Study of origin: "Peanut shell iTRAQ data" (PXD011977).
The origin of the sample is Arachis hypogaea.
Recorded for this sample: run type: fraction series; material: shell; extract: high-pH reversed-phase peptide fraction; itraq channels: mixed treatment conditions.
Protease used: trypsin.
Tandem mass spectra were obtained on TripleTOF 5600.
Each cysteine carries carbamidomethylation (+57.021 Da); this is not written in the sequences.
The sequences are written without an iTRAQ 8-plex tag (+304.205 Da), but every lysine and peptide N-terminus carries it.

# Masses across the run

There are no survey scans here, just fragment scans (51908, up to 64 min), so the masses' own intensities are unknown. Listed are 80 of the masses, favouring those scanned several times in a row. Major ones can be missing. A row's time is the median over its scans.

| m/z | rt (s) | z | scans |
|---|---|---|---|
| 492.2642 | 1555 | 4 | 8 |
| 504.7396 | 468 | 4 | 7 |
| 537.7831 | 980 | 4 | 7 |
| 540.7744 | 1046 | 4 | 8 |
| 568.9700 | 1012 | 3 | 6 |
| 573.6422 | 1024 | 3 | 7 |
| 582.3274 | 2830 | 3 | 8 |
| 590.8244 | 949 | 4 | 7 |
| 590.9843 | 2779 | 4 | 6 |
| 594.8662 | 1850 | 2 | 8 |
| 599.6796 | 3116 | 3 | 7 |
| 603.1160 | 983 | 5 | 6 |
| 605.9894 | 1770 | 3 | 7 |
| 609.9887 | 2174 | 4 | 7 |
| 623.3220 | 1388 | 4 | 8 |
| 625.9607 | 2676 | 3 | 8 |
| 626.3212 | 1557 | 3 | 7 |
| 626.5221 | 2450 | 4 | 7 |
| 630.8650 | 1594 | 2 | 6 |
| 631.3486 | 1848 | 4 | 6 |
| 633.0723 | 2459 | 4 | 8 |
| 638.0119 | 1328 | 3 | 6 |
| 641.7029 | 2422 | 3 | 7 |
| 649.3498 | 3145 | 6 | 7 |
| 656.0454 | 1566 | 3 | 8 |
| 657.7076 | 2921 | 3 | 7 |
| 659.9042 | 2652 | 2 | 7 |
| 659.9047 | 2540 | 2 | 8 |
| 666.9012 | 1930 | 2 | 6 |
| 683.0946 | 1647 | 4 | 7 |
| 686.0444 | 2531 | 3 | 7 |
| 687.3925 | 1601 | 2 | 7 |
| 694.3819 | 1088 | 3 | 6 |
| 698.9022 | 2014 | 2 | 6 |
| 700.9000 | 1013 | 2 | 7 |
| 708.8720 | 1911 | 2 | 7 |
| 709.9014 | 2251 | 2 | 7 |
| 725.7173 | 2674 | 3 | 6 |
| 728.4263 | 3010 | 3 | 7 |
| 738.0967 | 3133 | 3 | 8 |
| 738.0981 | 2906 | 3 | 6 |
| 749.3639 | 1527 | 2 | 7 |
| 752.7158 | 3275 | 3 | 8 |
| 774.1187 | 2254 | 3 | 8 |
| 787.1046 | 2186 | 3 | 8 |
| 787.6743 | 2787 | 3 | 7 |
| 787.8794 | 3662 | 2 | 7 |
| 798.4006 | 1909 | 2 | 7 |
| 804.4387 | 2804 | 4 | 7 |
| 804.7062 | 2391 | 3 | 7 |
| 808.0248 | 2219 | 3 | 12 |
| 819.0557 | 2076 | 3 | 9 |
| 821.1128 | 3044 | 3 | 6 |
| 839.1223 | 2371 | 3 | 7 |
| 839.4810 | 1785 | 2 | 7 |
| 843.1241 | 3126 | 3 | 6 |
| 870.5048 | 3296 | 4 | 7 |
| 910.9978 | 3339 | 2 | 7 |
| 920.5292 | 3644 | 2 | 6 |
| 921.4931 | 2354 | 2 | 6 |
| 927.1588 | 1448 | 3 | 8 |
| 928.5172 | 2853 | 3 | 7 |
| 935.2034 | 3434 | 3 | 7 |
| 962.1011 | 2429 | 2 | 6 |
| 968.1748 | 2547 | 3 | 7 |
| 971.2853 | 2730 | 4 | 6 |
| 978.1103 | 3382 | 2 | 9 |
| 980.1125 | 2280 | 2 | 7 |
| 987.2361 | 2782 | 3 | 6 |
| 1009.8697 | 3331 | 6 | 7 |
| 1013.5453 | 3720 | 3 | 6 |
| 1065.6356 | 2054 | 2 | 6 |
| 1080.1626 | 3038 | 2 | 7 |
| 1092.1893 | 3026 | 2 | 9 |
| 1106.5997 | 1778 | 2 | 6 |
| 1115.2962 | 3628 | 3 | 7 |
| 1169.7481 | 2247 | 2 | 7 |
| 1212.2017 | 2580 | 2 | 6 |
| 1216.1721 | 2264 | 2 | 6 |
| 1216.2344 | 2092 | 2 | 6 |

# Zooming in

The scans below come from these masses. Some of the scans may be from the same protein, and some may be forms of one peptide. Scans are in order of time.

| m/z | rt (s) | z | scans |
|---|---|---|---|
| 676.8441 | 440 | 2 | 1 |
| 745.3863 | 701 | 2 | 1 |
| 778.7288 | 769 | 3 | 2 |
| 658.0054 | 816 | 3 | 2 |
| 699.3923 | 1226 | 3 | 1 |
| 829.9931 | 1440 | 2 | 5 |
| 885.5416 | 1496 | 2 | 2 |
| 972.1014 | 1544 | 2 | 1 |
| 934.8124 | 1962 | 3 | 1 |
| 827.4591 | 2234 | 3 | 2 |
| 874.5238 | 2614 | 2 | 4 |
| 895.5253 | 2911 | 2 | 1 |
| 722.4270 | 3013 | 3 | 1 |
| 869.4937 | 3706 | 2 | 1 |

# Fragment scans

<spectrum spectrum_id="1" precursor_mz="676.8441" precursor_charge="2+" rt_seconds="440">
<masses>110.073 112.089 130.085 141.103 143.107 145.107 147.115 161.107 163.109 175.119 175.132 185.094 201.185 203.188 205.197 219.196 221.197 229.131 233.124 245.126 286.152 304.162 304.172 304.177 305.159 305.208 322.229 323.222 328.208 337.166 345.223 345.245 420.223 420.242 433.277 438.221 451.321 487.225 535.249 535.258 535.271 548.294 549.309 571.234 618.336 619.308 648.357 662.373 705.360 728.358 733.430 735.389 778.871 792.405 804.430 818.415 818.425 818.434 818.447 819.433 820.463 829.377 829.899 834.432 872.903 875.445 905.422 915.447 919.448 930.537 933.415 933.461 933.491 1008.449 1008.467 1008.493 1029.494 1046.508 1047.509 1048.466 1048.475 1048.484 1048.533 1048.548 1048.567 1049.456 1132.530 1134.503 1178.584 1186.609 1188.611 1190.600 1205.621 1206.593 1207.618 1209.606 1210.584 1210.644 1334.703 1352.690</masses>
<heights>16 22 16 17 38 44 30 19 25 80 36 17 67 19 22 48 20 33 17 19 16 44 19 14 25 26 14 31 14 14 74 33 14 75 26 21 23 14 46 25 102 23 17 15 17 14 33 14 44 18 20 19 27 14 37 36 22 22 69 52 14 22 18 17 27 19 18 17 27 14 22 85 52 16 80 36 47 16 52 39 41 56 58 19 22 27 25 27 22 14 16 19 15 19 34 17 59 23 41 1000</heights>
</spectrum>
Best candidate: DDLSGTDVAR
Probability: 0.99
Other possibilities: none close
From: ACT domain-containing protein (Ahy_B03g068763, A0A445AAT5)
What each peak is: 175.119 (y1), 345.223 (y3), 705.360 (y7), 818.434 (y8), 933.461 (y9), 420.242 (b1), 535.271 (b2), 648.357 (b3), 735.389 (b4), 792.405 (b5), 1008.467 (b7), 1178.584 (b9), 229.131 (y2-NH3), 915.447 (y9-H2O), 875.445 (b6-H2O), 1352.690 (parent)

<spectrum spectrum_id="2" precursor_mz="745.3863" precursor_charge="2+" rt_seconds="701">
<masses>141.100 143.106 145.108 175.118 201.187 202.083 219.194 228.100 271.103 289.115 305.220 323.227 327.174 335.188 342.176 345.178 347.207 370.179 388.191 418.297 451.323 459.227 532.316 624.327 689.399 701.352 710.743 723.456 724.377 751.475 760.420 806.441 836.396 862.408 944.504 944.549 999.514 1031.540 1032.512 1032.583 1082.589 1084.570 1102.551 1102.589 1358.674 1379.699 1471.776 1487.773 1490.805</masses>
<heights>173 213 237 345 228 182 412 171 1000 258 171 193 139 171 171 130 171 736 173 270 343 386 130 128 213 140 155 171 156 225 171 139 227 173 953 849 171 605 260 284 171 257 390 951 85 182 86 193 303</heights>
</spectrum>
Best candidate: unidentified

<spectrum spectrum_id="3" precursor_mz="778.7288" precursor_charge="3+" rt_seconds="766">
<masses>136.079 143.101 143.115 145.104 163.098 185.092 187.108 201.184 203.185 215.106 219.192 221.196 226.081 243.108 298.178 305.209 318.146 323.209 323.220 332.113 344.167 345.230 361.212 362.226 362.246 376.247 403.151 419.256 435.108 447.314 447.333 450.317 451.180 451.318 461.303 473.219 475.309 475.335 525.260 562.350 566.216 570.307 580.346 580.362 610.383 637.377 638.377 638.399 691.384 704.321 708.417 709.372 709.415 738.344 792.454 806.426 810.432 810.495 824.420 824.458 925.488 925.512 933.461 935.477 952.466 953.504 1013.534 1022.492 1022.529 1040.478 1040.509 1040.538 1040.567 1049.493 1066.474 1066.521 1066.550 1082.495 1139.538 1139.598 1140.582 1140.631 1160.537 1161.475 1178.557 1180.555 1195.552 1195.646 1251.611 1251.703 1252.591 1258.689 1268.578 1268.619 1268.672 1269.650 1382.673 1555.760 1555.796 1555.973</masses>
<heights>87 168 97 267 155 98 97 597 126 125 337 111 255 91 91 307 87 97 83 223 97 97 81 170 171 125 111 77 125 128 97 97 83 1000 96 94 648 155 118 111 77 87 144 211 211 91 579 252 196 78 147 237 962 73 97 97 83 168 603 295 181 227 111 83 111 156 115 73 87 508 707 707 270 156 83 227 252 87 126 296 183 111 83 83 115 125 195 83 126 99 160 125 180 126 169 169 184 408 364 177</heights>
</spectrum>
Best candidate: GLYATDDVENQDEEK
Probability: 0.99
Other possibilities: none close
From: FHA domain-containing protein (Ahy_A04g017432, A0A445DB03)
What each peak is: 451.318 (y1), 580.362 (y2), 824.420 (y4), 952.466 (y5), 1066.521 (y6), 1195.552 (y7), 362.226 (b1), 475.309 (b2), 638.377 (b3), 709.415 (b4), 925.488 (b6), 1040.509 (b7), 1139.598 (b8), 1268.619 (b9), 1382.673 (b10), 562.350 (y2-H2O), 691.384 (y3-H2O), 806.426 (y4-H2O), 935.477 (y5-NH3), 1049.493 (y6-NH3), 525.260 (y6-NH3++), 1178.557 (y7-NH3), 792.454 (b5-H2O), 1022.492 (b7-H2O), 447.314 (a2), 610.383 (a3), 451.180 (internal-YATD), 305.209 (intact tag)

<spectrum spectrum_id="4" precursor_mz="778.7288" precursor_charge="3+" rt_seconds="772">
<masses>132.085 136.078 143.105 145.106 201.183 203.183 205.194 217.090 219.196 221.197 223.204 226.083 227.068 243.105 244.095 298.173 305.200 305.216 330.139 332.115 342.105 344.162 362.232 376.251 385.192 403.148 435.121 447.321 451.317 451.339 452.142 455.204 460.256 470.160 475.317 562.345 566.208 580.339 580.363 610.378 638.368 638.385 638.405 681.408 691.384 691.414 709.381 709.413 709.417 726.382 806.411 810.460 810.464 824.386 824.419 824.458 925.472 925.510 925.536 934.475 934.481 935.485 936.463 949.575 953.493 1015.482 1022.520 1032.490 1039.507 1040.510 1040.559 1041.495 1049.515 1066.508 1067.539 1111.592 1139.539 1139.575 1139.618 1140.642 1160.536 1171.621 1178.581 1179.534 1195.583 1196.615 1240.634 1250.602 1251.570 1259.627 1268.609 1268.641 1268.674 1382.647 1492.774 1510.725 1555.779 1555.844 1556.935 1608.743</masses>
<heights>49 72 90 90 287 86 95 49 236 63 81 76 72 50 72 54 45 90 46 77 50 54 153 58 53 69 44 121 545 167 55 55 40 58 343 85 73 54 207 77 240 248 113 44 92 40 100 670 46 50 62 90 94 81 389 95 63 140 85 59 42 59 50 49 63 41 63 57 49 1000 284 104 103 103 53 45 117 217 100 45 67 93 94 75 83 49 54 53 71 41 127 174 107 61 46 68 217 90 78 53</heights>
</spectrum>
Same precursor as scan 3 and at about the same time. The peaks in common include scan 3's b4, b7, b8, b9, b10, y1, y2 and y4.
Best candidate: GLYATDDVENQDEEK
Probability: 0.99
Other possibilities: none close
From: FHA domain-containing protein (Ahy_A04g017432, A0A445DB03)
What each peak is: 451.317 (y1), 580.363 (y2), 709.413 (y3), 824.419 (y4), 1195.583 (y7), 362.232 (b1), 475.317 (b2), 638.385 (b3), 709.417 (b4), 810.464 (b5), 925.510 (b6), 1040.510 (b7), 1139.575 (b8), 1268.641 (b9), 1382.647 (b10), 1510.725 (b11), 562.345 (y2-H2O), 691.384 (y3-H2O), 806.411 (y4-H2O), 934.481 (y5-H2O), 1049.515 (y6-NH3), 691.414 (b4-H2O), 1022.520 (b7-H2O), 1250.602 (b9-H2O), 1608.743 (b12-NH3), 447.321 (a2), 610.378 (a3), 1111.592 (a8), 1240.634 (a9), 403.148 (internal-ATDD), 136.078 (imm Y)

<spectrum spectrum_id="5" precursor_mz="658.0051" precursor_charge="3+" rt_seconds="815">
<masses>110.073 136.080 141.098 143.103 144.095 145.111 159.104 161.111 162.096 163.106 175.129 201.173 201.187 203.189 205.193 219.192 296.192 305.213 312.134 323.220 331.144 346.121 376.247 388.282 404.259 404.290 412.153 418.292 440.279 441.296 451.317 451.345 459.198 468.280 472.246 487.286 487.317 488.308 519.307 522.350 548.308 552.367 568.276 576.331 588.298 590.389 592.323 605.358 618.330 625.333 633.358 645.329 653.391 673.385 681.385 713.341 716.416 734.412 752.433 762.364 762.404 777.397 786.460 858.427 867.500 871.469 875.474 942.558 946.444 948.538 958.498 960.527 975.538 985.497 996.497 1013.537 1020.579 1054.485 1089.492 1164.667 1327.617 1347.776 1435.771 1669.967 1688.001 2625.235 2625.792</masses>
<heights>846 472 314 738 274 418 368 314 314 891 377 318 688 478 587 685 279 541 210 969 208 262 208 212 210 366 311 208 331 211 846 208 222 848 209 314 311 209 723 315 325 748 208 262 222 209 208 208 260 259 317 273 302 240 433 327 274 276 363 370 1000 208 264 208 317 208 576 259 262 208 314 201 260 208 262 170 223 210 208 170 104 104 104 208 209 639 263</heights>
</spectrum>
Best candidate: VDGGELTEDAETK
Probability: 0.99
Other possibilities: none close
From: Pinin/SDK/MemA protein domain-containing protein (Ahy_A10g050730, A0A445BAC0)
What each peak is: 451.317 (y1), 552.367 (y2), 752.433 (y4), 996.497 (y6), 519.307 (b2), 576.331 (b3), 633.358 (b4), 762.404 (b5), 875.474 (b6), 958.498 (b7-H2O), 605.358 (a4), 305.213 (intact tag)

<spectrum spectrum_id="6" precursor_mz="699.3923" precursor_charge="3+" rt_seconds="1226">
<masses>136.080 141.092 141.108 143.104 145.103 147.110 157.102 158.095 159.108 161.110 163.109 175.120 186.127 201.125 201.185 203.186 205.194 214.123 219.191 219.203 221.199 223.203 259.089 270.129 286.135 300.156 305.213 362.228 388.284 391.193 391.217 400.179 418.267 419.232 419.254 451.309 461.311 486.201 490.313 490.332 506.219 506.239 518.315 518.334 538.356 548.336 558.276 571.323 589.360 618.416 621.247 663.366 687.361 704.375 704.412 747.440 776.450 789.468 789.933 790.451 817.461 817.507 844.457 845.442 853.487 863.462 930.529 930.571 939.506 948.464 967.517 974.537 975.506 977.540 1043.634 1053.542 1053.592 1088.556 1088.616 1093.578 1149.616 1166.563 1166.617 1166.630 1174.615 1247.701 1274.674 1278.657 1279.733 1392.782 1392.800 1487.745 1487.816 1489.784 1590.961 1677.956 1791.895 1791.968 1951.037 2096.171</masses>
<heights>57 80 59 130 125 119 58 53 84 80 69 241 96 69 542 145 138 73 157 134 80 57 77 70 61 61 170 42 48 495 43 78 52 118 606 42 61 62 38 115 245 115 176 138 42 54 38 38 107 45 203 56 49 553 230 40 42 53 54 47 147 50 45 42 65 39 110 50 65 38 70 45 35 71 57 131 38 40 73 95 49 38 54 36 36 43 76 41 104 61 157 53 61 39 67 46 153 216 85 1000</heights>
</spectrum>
Best candidate: NVADIIIKDDSER
Probability: 0.99
Other possibilities: none close
From: ACT domain-containing protein (Ahy_B03g068763, A0A445AAT5)
What each peak is: 175.120 (y1), 391.193 (y3), 506.219 (y4), 621.247 (y5), 1053.542 (y6), 1166.630 (y7), 1279.733 (y8), 1392.800 (y9), 789.933 (y11++), 419.254 (b1), 518.315 (b2), 589.360 (b3), 704.375 (b4), 817.461 (b5), 1043.634 (b7), 1590.961 (b9), 853.487 (b10++), 158.095 (y1-NH3), 1149.616 (y7-NH3), 687.361 (b4-NH3), 490.332 (a2), 2096.171 (parent), 300.156 (internal-ADI), 305.213 (intact tag)

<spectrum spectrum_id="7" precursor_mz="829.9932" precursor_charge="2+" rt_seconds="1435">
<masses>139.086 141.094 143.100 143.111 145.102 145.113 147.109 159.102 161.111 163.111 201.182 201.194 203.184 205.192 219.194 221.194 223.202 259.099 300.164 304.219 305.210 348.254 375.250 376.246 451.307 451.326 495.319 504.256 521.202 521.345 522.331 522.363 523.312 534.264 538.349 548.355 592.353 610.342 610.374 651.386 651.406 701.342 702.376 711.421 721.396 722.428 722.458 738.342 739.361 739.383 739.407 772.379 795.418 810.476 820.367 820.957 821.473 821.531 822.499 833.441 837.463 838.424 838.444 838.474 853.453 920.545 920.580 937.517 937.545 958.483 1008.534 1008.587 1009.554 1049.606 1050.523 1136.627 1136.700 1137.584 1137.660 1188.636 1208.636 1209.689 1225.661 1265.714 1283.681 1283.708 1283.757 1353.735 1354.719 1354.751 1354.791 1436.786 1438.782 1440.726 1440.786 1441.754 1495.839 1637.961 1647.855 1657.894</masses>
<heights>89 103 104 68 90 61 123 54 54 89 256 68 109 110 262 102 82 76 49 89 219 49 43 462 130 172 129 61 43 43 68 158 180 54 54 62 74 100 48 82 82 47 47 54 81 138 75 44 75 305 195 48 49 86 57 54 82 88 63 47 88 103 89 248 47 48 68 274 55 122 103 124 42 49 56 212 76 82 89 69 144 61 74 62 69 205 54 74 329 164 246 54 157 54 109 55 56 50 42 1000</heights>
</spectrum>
Best candidate: AFSEVVAEAK
Probability: 0.99
Other possibilities: none close
From: ACT domain-containing protein (Ahy_B03g068763, A0A445AAT5)
What each peak is: 451.326 (y1), 522.363 (y2), 651.406 (y3), 722.428 (y4), 920.580 (y6), 1049.606 (y7), 1136.627 (y8), 1283.708 (y9), 376.246 (b1), 523.312 (b2), 610.342 (b3), 739.383 (b4), 838.474 (b5), 937.517 (b6), 1137.584 (b8), 1208.636 (b9), 1265.714 (y9-H2O), 348.254 (a1), 495.319 (a2), 820.957 (parent-H2O++), 821.473 (parent-NH3++), 305.210 (intact tag)

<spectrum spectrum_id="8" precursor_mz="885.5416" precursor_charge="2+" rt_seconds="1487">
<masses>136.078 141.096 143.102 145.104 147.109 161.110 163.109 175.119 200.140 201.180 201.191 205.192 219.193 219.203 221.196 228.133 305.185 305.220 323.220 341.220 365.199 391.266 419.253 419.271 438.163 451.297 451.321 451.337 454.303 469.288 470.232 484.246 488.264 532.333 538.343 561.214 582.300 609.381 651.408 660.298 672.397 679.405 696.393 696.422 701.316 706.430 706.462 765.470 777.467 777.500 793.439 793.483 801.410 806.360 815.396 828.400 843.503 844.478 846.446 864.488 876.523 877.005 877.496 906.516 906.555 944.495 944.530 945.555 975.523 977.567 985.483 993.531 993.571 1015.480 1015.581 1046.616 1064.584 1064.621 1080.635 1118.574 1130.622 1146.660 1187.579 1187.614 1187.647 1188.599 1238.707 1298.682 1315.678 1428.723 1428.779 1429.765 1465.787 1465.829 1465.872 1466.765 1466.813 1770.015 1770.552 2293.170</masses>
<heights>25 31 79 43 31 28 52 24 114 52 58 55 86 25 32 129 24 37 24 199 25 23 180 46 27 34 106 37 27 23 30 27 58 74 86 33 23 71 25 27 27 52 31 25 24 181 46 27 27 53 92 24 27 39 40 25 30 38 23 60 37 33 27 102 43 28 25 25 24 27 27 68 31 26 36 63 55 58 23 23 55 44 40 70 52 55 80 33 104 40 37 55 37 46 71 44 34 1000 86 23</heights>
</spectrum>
Best candidate: NIFNLSAPGTK
Probability: 0.99
Other possibilities: none close
From: ACT domain-containing protein (Ahy_B03g068763, A0A445AAT5)
What each peak is: 451.321 (y1), 609.381 (y3), 706.430 (y4), 777.467 (y5), 864.488 (y6), 977.567 (y7), 1238.707 (y9), 419.253 (b1), 532.333 (b2), 679.405 (b3), 793.439 (b4), 906.516 (b5), 993.571 (b6), 1064.621 (b7), 391.266 (a1), 651.408 (a3), 876.523 (parent-H2O++), 877.005 (parent-NH3++), 1770.015 (parent)

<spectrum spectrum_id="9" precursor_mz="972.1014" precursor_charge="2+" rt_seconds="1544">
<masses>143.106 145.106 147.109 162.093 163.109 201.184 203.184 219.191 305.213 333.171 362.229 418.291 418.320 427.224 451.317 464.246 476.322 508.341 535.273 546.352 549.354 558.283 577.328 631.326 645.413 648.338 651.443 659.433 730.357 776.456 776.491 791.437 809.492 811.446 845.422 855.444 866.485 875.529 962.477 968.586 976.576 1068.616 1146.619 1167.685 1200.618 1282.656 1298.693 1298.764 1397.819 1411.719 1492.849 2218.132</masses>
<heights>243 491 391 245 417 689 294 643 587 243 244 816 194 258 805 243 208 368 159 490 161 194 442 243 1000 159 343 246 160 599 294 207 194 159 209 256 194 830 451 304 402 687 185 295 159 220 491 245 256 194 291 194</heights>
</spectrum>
Best candidate: IQVMVTTGGTSLK
Probability: 0.99
Other possibilities: none close
From: RNA helicase (Ahy_B02g057246, A0A445ABD6)
What each peak is: 451.317 (y1), 651.443 (y3), 809.492 (y5), 1068.616 (y8), 1167.685 (y9), 1397.819 (y11), 418.291 (b1), 546.352 (b2), 645.413 (b3), 776.456 (b4), 875.529 (b5), 976.576 (b6), 1492.849 (b12), 305.213 (intact tag)

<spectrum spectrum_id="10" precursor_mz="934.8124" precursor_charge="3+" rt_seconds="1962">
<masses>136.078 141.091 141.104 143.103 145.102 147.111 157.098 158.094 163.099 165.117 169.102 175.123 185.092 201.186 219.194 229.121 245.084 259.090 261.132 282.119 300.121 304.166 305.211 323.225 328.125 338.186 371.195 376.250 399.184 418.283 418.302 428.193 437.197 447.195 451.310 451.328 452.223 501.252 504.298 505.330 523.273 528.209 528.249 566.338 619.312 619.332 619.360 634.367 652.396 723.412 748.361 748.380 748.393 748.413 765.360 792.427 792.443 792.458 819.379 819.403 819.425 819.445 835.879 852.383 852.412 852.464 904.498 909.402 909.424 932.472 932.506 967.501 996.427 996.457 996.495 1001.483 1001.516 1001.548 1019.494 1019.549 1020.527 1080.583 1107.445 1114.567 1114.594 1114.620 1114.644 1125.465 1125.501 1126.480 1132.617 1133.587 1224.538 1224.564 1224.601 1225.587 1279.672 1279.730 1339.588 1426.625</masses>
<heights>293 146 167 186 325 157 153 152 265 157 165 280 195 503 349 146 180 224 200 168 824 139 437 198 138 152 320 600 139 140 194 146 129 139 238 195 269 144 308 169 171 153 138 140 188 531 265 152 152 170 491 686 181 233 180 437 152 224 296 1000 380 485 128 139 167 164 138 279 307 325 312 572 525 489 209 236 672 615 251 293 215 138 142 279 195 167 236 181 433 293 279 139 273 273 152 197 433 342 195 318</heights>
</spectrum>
Best candidate: AQDEALSLFPSDVESGSNQANYR
Probability: 0.99
Other possibilities: none close
From: HECT-type E3 ubiquitin transferase (Ahy_B07g086471, A0A444Y9S2)
What each peak is: 338.186 (y2), 452.223 (y3), 765.360 (y6), 852.383 (y7), 909.424 (y8), 996.457 (y9), 1125.501 (y10), 1224.564 (y11), 1339.588 (y12), 1426.625 (y13), 835.879 (y15++), 376.250 (b1), 619.332 (b3), 748.380 (b4), 819.425 (b5), 932.506 (b6), 1019.549 (b7), 1132.617 (b8), 1279.672 (b9), 158.094 (y1-NH3), 1019.494 (y19-NH3++), 1001.516 (b7-H2O), 1114.594 (b8-H2O), 300.121 (internal-PSD), 428.193 (internal-NQAN), 136.078 (imm Y)

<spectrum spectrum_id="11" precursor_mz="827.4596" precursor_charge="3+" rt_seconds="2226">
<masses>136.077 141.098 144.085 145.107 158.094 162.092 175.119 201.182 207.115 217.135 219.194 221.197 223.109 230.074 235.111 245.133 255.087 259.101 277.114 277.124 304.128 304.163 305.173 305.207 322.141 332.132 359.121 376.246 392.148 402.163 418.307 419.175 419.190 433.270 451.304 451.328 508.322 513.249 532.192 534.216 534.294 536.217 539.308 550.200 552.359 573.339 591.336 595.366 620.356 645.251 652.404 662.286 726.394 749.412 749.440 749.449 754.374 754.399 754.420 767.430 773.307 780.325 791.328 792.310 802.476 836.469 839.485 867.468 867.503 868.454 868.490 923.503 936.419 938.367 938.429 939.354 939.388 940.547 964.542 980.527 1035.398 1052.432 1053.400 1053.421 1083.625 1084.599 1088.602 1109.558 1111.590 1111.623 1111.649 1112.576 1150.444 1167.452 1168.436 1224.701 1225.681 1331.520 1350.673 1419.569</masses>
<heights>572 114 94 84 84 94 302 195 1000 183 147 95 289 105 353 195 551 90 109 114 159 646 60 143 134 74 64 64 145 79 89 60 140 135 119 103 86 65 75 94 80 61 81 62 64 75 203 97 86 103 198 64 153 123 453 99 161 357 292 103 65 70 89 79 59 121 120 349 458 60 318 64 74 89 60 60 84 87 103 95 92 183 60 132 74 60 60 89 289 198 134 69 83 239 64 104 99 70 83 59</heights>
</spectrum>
Best candidate: QTGYLPFIFEGSSPGSGK
Probability: 0.99
Other possibilities: none close
From: L-arabinokinase (Ahy_B06g085414, A0A444YUF6)
What each peak is: 595.366 (y3), 652.404 (y4), 749.449 (y5), 836.469 (y6), 923.503 (y7), 980.527 (y8), 1109.558 (y9), 433.270 (b1), 591.336 (b3), 754.399 (b4), 867.503 (b5), 964.542 (b6), 1111.623 (b7), 1224.701 (b8), 573.339 (b3-H2O), 839.485 (a5), 136.077 (imm Y)

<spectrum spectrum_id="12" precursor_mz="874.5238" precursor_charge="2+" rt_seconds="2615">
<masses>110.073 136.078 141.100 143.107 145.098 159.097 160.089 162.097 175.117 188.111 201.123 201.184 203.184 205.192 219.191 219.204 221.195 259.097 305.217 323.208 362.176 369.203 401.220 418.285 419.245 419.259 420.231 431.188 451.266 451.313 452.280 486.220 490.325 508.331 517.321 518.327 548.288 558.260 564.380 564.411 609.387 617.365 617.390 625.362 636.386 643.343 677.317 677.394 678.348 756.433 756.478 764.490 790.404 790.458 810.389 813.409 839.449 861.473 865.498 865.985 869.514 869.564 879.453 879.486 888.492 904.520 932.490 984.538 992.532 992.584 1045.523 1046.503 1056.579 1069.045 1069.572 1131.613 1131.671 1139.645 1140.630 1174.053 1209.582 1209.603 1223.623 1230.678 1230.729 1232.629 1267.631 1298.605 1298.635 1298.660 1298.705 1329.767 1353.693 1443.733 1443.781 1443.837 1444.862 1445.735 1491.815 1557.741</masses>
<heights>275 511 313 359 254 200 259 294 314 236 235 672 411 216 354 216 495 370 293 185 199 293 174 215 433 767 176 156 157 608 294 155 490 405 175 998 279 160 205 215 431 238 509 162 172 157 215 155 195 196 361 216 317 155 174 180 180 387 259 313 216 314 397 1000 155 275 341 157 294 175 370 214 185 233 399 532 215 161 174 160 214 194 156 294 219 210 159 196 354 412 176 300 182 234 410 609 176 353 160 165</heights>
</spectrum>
Best candidate: NVVFDIFTGK
Probability: 0.99
Other possibilities: none close
From: Trans-cinnamate 4-monooxygenase (Ahy_B01g051596, A0A445AMC5)
What each peak is: 451.313 (y1), 508.331 (y2), 609.387 (y3), 1131.613 (y7), 1329.767 (y9), 419.259 (b1), 518.327 (b2), 617.390 (b3), 879.486 (b5), 992.584 (b6), 1139.645 (b7), 861.473 (b5-H2O), 490.325 (a2), 865.498 (parent-H2O++), 865.985 (parent-NH3++)

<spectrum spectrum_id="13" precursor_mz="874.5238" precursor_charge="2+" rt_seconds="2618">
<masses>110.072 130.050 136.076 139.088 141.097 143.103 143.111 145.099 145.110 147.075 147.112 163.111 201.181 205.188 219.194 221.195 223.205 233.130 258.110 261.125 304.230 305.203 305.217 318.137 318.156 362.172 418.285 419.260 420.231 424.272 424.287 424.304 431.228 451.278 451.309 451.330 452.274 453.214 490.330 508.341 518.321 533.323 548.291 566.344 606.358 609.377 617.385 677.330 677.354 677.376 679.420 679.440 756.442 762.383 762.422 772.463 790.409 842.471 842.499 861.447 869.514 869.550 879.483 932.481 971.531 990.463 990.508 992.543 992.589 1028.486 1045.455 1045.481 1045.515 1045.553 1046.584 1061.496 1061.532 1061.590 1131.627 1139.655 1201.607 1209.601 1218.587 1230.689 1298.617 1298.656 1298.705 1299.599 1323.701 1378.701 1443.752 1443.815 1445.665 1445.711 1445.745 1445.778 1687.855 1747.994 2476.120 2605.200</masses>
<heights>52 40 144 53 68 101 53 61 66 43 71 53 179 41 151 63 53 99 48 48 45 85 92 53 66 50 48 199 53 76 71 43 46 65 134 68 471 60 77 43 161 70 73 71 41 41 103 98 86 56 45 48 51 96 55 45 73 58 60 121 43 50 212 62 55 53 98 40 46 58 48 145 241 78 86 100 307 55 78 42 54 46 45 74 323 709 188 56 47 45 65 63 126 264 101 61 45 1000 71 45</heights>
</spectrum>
Same precursor as scan 12 and at about the same time. Recurring here: that scan's b3, b5, b6, b7, y1, y2, y3 and y7.
Best candidate: NVVFDIFTGK
Probability: 0.90
Other possibilities: none close
From: Trans-cinnamate 4-monooxygenase (Ahy_B01g051596, A0A445AMC5)
What each peak is: 451.309 (y1), 508.341 (y2), 609.377 (y3), 756.442 (y4), 869.550 (y5), 1131.627 (y7), 1230.689 (y8), 419.260 (b1), 518.321 (b2), 617.385 (b3), 879.483 (b5), 992.589 (b6), 1139.655 (b7), 490.330 (a2)

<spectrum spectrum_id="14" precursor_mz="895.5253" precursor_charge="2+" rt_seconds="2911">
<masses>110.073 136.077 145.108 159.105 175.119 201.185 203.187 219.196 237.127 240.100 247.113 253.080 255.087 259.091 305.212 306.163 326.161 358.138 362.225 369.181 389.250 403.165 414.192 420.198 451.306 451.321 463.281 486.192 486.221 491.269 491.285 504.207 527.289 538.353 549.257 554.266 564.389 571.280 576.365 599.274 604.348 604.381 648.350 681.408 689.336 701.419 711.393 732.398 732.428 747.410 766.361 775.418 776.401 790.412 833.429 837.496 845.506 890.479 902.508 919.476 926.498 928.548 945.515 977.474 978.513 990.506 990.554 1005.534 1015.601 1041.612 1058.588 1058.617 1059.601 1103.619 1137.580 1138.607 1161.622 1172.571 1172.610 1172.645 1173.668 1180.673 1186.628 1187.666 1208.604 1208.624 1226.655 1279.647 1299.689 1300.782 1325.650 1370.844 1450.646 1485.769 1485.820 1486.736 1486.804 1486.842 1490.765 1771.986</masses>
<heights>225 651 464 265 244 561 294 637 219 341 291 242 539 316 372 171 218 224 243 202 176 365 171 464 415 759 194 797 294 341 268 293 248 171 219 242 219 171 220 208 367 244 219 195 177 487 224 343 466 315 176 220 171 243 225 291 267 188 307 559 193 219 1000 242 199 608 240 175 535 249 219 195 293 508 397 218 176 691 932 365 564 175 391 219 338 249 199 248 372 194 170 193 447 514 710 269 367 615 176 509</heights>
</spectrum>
Best candidate: GELQLGILIENMR
Probability: 0.90
Other possibilities: none close
From: Tr-type G domain-containing protein (Ahy_A03g015151, A0A445DZV0)
What each peak is: 175.119 (y1), 306.163 (y2), 420.198 (y3), 775.418 (y6), 945.515 (y8), 1058.617 (y9), 491.269 (b2), 732.428 (b4), 845.506 (b5), 902.508 (b6), 1015.601 (b7), 1370.844 (b10), 463.281 (a2), 576.365 (a3), 305.212 (intact tag)

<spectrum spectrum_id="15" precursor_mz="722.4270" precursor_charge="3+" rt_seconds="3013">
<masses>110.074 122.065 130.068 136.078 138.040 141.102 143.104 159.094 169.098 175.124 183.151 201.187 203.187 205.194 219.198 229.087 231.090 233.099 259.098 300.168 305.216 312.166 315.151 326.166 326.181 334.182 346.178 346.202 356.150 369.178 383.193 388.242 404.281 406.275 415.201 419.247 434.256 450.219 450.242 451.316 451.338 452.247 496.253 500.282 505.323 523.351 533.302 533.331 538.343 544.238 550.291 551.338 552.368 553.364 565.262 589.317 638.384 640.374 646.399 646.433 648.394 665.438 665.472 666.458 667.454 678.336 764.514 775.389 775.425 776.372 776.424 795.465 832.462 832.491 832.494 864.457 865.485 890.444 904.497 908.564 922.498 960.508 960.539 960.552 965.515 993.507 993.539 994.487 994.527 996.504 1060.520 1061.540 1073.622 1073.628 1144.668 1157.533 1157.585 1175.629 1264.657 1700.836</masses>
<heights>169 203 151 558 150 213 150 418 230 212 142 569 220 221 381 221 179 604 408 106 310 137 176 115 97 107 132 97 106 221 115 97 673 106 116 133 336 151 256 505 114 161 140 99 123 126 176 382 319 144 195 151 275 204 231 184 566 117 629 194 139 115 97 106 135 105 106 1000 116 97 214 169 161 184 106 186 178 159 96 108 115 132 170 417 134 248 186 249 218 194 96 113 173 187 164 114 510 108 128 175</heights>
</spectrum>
Best candidate: EVLWQIALLENTK
Probability: 0.99
Other possibilities: none close
From: HECT-type E3 ubiquitin transferase (Ahy_B07g086471, A0A444Y9S2)
What each peak is: 451.316 (y1), 552.368 (y2), 795.465 (y4), 434.256 (b1), 533.331 (b2), 646.399 (b3), 832.491 (b4), 960.539 (b5), 1073.628 (b6), 1144.668 (b7), 648.394 (y3-H2O), 505.323 (a2), 159.094 (imm W), 305.216 (intact tag)

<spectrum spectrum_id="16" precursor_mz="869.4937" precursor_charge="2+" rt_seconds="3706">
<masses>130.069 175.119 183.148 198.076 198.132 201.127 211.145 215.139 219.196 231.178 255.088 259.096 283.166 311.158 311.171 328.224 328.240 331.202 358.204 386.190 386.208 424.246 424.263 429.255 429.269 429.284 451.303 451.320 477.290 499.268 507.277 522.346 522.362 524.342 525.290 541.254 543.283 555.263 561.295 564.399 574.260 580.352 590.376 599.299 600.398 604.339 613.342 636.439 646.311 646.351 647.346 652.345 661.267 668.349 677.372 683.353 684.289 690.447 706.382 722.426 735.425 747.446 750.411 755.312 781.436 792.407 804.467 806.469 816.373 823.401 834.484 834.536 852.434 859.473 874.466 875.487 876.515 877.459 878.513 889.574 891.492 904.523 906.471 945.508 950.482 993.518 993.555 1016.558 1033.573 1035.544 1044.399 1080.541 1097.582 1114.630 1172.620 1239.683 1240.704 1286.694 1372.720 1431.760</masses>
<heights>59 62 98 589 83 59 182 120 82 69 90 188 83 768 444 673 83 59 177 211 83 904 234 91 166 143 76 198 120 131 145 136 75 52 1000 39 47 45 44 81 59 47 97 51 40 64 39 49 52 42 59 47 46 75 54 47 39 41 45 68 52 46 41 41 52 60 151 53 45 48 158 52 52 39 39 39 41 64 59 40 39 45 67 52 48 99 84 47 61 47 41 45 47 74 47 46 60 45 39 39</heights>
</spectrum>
Best candidate: not identified

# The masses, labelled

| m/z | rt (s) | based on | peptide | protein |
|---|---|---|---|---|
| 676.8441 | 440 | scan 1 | DDLSGTDVAR | ACT domain-containing protein (A0A445AAT5) |
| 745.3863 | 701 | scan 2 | unassigned | - |
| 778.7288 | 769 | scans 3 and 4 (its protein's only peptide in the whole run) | GLYATDDVENQDEEK | FHA domain-containing protein (A0A445DB03) (rests on one peptide) |
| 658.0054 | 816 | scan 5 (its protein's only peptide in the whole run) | VDGGELTEDAETK | Pinin/SDK/MemA protein domain-containing protein (A0A445BAC0) (rests on one peptide) |
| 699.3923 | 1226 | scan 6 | NVADIIIKDDSER | ACT domain-containing protein (A0A445AAT5) |
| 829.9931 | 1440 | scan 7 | AFSEVVAEAK | ACT domain-containing protein (A0A445AAT5) |
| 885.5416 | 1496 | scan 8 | NIFNLSAPGTK | ACT domain-containing protein (A0A445AAT5) |
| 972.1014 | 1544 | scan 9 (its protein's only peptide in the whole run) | IQVMVTTGGTSLK | RNA helicase (A0A445ABD6) (rests on one peptide) |
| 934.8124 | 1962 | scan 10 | AQDEALSLFPSDVESGSNQANYR | HECT-type E3 ubiquitin transferase (A0A444Y9S2) |
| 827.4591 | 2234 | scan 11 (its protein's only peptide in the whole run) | QTGYLPFIFEGSSPGSGK | L-arabinokinase (A0A444YUF6) (rests on one peptide) |
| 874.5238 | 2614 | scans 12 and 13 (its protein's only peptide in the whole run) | NVVFDIFTGK | Trans-cinnamate 4-monooxygenase (A0A445AMC5) (rests on one peptide) |
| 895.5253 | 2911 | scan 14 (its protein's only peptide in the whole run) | GELQLGILIENMR | Tr-type G domain-containing protein (A0A445DZV0) (rests on one peptide) |
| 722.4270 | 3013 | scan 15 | EVLWQIALLENTK | HECT-type E3 ubiquitin transferase (A0A444Y9S2) |
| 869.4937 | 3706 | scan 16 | unassigned | - |

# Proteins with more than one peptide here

- Scans 1, 6, 7 and 8: 4 peptides of ACT domain-containing protein (Ahy_B03g068763, A0A445AAT5). These scans cover residues 109-121, 385-395, 762-771 and 782-791 of its 932 residues.
- Scans 10 and 15: 2 peptides of HECT-type E3 ubiquitin transferase (Ahy_B07g086471, A0A444Y9S2). These scans cover residues 206-228 and 919-931 of its 3661 residues.